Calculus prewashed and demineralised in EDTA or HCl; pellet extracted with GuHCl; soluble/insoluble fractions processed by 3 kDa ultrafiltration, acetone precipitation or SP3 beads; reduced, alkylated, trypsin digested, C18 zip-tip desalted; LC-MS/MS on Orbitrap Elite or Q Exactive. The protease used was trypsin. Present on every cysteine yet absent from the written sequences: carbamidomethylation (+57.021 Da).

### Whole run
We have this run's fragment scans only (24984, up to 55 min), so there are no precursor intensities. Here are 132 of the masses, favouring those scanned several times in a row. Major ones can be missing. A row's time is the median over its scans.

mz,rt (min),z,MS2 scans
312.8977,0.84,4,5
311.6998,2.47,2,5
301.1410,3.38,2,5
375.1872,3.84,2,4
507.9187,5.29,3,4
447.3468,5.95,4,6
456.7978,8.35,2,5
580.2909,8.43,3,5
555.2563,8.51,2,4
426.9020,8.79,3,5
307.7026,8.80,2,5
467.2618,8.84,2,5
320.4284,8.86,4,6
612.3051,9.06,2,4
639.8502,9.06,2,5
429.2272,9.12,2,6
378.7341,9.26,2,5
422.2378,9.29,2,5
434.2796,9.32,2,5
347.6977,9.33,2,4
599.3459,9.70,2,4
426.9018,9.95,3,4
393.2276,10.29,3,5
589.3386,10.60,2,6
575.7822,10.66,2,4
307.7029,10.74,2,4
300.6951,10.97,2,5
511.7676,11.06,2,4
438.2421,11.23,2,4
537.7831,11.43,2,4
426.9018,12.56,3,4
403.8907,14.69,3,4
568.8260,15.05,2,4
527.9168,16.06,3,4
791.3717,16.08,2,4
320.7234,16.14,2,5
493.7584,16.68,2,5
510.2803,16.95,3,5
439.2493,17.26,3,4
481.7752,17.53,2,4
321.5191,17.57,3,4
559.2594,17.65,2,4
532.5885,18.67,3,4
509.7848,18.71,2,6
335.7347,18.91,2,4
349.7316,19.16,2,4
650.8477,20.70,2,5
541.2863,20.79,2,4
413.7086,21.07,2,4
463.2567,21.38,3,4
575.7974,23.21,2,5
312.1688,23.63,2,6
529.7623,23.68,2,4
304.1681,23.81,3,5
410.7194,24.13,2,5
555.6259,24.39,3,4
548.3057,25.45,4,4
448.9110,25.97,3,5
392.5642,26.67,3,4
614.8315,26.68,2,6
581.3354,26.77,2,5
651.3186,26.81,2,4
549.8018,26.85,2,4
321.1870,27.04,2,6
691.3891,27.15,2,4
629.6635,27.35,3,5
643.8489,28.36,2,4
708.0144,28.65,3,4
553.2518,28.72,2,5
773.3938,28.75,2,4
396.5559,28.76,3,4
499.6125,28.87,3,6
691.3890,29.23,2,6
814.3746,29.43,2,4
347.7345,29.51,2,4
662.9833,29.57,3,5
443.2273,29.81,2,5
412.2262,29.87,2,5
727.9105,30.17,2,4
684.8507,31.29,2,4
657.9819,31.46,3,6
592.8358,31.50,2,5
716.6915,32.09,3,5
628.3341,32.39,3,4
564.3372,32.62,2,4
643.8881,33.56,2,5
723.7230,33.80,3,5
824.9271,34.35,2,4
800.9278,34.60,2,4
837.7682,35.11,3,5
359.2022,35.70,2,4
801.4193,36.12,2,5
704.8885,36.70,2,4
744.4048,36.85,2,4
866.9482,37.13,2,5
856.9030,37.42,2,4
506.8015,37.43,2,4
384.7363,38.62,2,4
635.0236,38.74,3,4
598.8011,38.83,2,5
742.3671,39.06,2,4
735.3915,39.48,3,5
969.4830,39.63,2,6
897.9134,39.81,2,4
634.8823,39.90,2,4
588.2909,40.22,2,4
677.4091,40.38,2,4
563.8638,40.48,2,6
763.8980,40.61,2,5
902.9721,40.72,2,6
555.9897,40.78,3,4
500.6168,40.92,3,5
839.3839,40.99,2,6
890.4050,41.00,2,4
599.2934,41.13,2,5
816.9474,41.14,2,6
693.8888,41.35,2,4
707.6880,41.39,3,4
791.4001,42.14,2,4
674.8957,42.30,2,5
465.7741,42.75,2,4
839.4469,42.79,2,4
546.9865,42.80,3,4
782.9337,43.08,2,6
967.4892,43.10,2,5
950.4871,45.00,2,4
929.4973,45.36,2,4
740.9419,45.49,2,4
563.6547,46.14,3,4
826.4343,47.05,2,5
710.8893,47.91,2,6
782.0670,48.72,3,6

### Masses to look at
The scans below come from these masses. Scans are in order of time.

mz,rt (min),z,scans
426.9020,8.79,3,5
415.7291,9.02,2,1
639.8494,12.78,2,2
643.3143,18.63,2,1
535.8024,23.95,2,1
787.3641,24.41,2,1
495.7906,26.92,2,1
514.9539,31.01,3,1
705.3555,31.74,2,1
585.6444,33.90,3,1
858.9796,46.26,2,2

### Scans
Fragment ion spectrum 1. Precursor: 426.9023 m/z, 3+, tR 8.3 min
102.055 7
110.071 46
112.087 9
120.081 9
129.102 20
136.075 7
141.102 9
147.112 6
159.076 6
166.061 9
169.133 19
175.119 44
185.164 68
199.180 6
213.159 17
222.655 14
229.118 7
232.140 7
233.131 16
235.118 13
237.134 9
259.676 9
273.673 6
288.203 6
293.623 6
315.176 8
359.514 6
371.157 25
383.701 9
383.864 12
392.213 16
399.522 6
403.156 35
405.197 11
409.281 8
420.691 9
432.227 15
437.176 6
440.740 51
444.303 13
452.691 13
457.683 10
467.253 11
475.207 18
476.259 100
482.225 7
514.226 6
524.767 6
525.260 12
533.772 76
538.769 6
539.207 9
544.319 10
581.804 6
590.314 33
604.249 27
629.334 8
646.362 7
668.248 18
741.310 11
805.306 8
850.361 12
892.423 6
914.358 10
Interpretation: VLDAPHSDLRR (99%)
What each peak is: 110.071 -> immonium H, 112.087 -> immonium R-NH3, 175.119 -> y1+, 185.164 -> a2+, 213.159 -> b2+, 222.655 -> y3++, 229.118 -> int(LD), 235.118 -> int(PH), 383.701 -> y6-NH3++, 392.213 -> y6++, 432.227 -> y7-NH3++, 437.176 -> int(PHSD), 440.740 -> y7++, 444.303 -> y3+, 467.253 -> y8-H2O++, 476.259 -> y8++, 524.767 -> y9-H2O++, 525.260 -> y9-NH3++, 533.772 -> y9++, 581.804 -> y10-NH3++, 590.314 -> y10++, 629.334 -> y5-NH3+, 646.362 -> y5+

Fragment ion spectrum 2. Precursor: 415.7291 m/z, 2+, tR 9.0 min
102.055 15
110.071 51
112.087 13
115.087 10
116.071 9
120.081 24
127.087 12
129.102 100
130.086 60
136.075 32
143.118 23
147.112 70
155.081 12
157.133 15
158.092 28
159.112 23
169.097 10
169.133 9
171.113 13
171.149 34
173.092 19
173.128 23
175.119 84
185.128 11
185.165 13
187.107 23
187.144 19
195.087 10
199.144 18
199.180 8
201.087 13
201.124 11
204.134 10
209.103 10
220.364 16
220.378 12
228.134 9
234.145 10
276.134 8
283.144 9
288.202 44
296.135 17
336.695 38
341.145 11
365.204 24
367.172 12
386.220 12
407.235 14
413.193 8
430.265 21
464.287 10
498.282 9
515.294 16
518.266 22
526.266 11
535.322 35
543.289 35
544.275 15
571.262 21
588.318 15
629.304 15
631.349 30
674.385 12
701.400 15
Interpretation: TGHAFGIK (99%)
What each peak is: 110.071 -> immonium H, 120.081 -> immonium F, 129.102 -> y1-H2O+, 130.086 -> y1-NH3+, 147.112 -> y1+, 276.134 -> int(AFG), 296.135 -> b3+, 336.695 -> y6++, 365.204 -> y7++, 367.172 -> b4+, 413.193 -> int(GHAF), 464.287 -> y4+, 535.322 -> y5+, 571.262 -> b6+

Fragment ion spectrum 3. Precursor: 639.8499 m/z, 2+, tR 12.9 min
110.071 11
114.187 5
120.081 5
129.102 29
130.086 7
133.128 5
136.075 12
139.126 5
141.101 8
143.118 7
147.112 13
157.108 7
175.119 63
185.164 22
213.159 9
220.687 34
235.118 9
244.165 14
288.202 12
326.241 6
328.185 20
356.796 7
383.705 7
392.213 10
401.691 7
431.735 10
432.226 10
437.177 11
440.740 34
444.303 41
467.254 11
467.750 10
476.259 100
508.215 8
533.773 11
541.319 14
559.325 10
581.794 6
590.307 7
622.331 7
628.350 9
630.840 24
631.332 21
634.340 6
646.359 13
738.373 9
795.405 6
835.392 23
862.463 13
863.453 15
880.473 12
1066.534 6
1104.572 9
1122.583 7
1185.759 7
Same neutral mass as scan 1, in a different charge state, but 5 min later. Recurring here: scan 1's y1+, y3+, y5+, y6++, y7++, y8++, y9++ and y10++.
Interpretation: VLDAPHSDLRR (99%)
What each peak is: 110.071 -> immonium H, 157.108 -> y1-H2O+, 175.119 -> y1+, 185.164 -> a2+, 213.159 -> b2+, 235.118 -> int(PH), 328.185 -> b3+, 383.705 -> y6-NH3++, 392.213 -> y6++, 431.735 -> y7-H2O++, 432.226 -> y7-NH3++, 437.177 -> int(PHSD), 440.740 -> y7++, 444.303 -> y3+, 467.254 -> y8-H2O++, 467.750 -> y8-NH3++, 476.259 -> y8++, 533.773 -> y9++, 541.319 -> y4-H2O+, 559.325 -> y4+, 581.794 -> y10-NH3++, 590.307 -> y10++, 628.350 -> y5-H2O+, 630.840 -> precursor-H2O++, 631.332 -> precursor-NH3++, 646.359 -> y5+, 835.392 -> b8+, 862.463 -> y7-H2O+, 863.453 -> y7-NH3+, 880.473 -> y7+, 1066.534 -> y9+, 1104.572 -> b10+

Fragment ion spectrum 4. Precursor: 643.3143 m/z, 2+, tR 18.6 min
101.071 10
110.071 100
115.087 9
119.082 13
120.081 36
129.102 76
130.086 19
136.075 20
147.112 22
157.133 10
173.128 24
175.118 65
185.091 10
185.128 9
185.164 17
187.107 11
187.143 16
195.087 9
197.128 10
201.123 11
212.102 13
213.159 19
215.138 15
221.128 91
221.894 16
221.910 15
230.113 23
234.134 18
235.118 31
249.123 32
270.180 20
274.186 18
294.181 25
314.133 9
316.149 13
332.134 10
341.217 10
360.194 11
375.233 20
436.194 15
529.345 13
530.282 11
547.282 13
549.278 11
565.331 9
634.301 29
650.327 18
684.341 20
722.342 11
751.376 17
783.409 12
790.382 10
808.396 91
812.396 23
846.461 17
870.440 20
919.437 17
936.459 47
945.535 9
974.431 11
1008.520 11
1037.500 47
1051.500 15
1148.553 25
Interpretation: TFTQGTTLCTR (99%)
What each peak is: 101.071 -> immonium Q, 120.081 -> immonium F, 175.118 -> y1+, 221.128 -> a2+, 249.123 -> b2+, 436.194 -> y3+, 549.278 -> y4+, 634.301 -> precursor-H2O++, 650.327 -> y5+, 751.376 -> y6+, 790.382 -> y7-H2O+, 808.396 -> y7+, 936.459 -> y8+, 1037.500 -> y9+

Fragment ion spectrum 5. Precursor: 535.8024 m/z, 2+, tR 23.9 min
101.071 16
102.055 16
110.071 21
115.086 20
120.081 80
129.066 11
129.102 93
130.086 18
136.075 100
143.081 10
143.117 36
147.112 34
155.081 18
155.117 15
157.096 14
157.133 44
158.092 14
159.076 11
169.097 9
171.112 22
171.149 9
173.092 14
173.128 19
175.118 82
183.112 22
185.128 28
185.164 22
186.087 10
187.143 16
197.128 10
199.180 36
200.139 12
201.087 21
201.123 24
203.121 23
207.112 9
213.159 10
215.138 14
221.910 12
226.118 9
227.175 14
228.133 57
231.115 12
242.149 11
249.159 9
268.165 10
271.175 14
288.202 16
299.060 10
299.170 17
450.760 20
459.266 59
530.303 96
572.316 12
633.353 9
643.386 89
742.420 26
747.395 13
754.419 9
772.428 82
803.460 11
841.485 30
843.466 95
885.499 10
Interpretation: AGVAELAGQVR (98%)
What each peak is: 101.071 -> a2+, 102.055 -> immonium E, 129.066 -> b2+, 158.092 -> y1-NH3+, 175.118 -> y1+, 200.139 -> a3+, 228.133 -> b3+, 242.149 -> int(LAG), 271.175 -> a4+, 299.170 -> b4+, 459.266 -> y4+, 530.303 -> y5+, 643.386 -> y6+, 754.419 -> y7-H2O+, 772.428 -> y7+, 843.466 -> y8+

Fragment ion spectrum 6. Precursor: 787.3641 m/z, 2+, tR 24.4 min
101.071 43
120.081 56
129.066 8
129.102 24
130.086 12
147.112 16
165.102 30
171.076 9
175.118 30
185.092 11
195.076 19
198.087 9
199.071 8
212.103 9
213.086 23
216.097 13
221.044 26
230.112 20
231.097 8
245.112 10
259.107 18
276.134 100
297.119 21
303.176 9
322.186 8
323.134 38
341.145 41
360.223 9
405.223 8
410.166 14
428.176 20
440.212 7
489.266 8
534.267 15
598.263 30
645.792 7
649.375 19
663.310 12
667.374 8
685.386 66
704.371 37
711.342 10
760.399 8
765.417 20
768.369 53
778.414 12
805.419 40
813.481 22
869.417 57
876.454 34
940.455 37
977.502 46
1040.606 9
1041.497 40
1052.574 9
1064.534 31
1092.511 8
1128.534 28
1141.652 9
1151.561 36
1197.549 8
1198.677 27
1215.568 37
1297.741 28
Interpretation: DTQTSTATGIEM[Oxidation]FR (99%)
What each peak is: 101.071 -> immonium Q, 120.081 -> immonium F, 175.118 -> y1+, 199.071 -> b2-H2O+, 212.103 -> int(ATG-H2O), 230.112 -> int(ATG), 322.186 -> y2+, 405.223 -> y3-CH4SO+, 428.176 -> b4-H2O+, 534.267 -> y4-CH4SO+, 598.263 -> y4+, 704.371 -> y6-CH4SO+, 711.342 -> y5+, 768.369 -> y6+, 805.419 -> y7-CH4SO+, 869.417 -> y7+, 876.454 -> y8-CH4SO+, 940.455 -> y8+, 977.502 -> y9-CH4SO+, 1041.497 -> y9+, 1064.534 -> y10-CH4SO+, 1128.534 -> y10+

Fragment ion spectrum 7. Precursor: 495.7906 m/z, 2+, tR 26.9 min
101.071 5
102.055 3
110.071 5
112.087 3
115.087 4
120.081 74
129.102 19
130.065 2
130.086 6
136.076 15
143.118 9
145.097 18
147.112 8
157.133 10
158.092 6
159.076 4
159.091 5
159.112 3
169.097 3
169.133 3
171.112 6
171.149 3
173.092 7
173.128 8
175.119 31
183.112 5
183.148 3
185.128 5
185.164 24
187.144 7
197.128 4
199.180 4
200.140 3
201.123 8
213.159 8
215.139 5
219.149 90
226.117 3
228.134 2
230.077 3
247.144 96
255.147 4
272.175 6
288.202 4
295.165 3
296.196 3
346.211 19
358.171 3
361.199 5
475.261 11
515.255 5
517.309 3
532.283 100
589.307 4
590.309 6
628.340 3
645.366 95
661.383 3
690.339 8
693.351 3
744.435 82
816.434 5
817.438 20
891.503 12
Interpretation: VFVIGGSGVR (99%)
What each peak is: 112.087 -> immonium R-NH3, 120.081 -> immonium F, 143.118 -> int(IG-CO), 158.092 -> y1-NH3+, 171.112 -> int(IG), 175.119 -> y1+, 185.164 -> int(VI-CO), 213.159 -> int(VI), 219.149 -> a2+, 228.134 -> int(IGG), 247.144 -> b2+, 346.211 -> b3+, 475.261 -> y5+, 515.255 -> y6-NH3+, 532.283 -> y6+, 628.340 -> y7-NH3+, 645.366 -> y7+, 744.435 -> y8+, 891.503 -> y9+

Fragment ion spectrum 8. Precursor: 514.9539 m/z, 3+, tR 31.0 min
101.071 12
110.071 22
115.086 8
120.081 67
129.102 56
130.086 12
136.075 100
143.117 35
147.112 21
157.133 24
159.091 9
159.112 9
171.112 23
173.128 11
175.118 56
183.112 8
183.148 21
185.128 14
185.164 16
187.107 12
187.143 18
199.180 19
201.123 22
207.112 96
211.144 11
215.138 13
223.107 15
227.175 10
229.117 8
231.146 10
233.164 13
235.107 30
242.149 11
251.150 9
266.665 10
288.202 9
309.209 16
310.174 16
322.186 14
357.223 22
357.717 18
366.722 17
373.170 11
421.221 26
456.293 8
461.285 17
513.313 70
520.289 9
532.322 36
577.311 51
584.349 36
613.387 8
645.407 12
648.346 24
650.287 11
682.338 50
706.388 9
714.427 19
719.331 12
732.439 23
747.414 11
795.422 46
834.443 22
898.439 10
Interpretation: PILHAISYAGVVM[Oxidation]R (99%)
What each peak is: 110.071 -> immonium H, 136.075 -> immonium Y, 175.118 -> y1+, 183.148 -> a2+, 211.144 -> b2+, 231.146 -> b4++, 266.665 -> b5++, 322.186 -> int(LHA), 357.223 -> y3-CH4SO+, 357.717 -> b7-H2O++, 366.722 -> b7++, 421.221 -> y3+, 456.293 -> y4-CH4SO+, 461.285 -> b4+, 513.313 -> y5-CH4SO+, 520.289 -> y4+, 532.322 -> b5+, 577.311 -> y5+, 584.349 -> y6-CH4SO+, 645.407 -> b6+, 648.346 -> y6+, 714.427 -> b7-H2O+, 732.439 -> b7+, 747.414 -> y7-CH4SO+, 834.443 -> y8-CH4SO+, 898.439 -> y8+

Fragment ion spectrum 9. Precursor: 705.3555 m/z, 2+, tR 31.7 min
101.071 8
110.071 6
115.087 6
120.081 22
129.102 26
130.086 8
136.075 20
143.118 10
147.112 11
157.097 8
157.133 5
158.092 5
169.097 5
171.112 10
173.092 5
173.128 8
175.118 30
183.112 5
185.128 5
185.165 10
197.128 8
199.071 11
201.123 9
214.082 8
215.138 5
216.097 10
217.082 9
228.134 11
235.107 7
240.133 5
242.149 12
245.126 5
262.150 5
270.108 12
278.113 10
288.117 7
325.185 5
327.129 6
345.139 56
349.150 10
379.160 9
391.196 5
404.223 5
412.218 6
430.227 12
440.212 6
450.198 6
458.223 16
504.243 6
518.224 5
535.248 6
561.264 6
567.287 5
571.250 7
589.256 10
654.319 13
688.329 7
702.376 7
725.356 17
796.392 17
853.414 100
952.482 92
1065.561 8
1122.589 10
Interpretation: N[Deamidated]TAGIVGAASYAASR (98%)
What each peak is: 129.102 -> int(VG-CO), 136.075 -> immonium Y, 143.118 -> int(GI-CO), 157.097 -> int(VG), 158.092 -> y1-NH3+, 171.112 -> int(GI), 173.092 -> int(TA), 175.118 -> y1+, 199.071 -> b2-H2O+, 217.082 -> b2+, 228.134 -> int(VGA), 235.107 -> int(YA), 242.149 -> int(AGI), 245.126 -> y2-NH3+, 262.150 -> y2+, 270.108 -> b3-H2O+, 288.117 -> b3+, 327.129 -> b4-H2O+, 345.139 -> b4+, 404.223 -> y4+, 430.227 -> a5+, 440.212 -> b5-H2O+, 458.223 -> b5+, 567.287 -> y5+, 654.319 -> y6+, 725.356 -> y7+, 796.392 -> y8+, 853.414 -> y9+, 952.482 -> y10+, 1065.561 -> y11+, 1122.589 -> y12+

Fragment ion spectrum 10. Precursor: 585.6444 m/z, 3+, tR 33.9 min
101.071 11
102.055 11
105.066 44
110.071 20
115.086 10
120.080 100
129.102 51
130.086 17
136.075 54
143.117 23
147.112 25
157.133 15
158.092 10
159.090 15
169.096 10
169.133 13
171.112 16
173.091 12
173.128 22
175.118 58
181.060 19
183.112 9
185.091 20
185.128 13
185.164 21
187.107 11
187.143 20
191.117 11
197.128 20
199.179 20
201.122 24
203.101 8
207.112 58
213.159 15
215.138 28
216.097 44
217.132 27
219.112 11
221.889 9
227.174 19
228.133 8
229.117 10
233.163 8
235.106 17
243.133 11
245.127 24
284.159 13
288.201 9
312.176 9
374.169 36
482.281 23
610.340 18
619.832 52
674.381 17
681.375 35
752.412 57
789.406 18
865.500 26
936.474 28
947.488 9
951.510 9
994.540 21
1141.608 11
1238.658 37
Interpretation: SQTTVPFEIAAQGIHR (99%)
What each peak is: 101.071 -> immonium Q, 102.055 -> immonium E, 110.071 -> immonium H, 120.080 -> immonium F, 158.092 -> y1-NH3+, 175.118 -> y1+, 216.097 -> b2+, 312.176 -> y2+, 374.169 -> int(PFE), 482.281 -> y4+, 610.340 -> y5+, 619.832 -> y11++, 681.375 -> y6+, 752.412 -> y7+, 865.500 -> y8+, 994.540 -> y9+, 1141.608 -> y10+, 1238.658 -> y11+

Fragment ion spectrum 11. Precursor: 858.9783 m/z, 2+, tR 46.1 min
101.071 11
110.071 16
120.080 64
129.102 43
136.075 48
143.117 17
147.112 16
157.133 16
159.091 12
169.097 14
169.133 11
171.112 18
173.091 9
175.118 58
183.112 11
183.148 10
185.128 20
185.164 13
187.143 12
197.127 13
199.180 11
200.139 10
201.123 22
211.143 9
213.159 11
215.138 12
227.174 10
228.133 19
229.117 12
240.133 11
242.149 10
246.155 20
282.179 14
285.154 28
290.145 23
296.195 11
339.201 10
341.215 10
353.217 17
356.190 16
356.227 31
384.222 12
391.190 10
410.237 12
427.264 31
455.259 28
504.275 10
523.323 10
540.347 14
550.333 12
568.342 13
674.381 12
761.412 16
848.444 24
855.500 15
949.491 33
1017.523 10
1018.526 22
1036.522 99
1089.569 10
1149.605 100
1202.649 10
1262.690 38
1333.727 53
Interpretation: GGLGVAILSTSSGLLTDR (99%)
What each peak is: 143.117 -> int(GL-CO), 157.133 -> int(AI-CO), 171.112 -> int(GL), 175.118 -> y1+, 183.112 -> int(LS-H2O), 185.128 -> int(AI), 187.143 -> int(LT-CO), 197.127 -> int(LT-H2O), 199.180 -> int(IL-CO), 200.139 -> a3+, 201.123 -> int(LS), 215.138 -> int(LT), 227.174 -> int(IL), 228.133 -> b3+, 285.154 -> b4+, 290.145 -> y2+, 341.215 -> int(LGVA), 356.227 -> a5+, 384.222 -> b5+, 391.190 -> y3+, 427.264 -> a6+, 455.259 -> b6+, 504.275 -> y4+, 540.347 -> a7+, 550.333 -> b7-H2O+, 568.342 -> b7+, 674.381 -> y6+, 761.412 -> y7+, 848.444 -> y8+, 949.491 -> y9+, 1036.522 -> y10+, 1149.605 -> y11+, 1262.690 -> y12+, 1333.727 -> y13+

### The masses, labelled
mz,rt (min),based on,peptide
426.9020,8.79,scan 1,VLDAPHSDLRR
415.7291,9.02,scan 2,TGHAFGIK
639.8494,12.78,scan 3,VLDAPHSDLRR
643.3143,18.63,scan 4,TFTQGTTLCTR
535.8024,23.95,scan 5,AGVAELAGQVR
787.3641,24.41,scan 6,DTQTSTATGIEM[Oxidation]FR
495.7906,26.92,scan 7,VFVIGGSGVR
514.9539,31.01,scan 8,PILHAISYAGVVM[Oxidation]R
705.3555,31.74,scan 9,N[Deamidated]TAGIVGAASYAASR
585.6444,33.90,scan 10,SQTTVPFEIAAQGIHR
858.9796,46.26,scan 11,GGLGVAILSTSSGLLTDR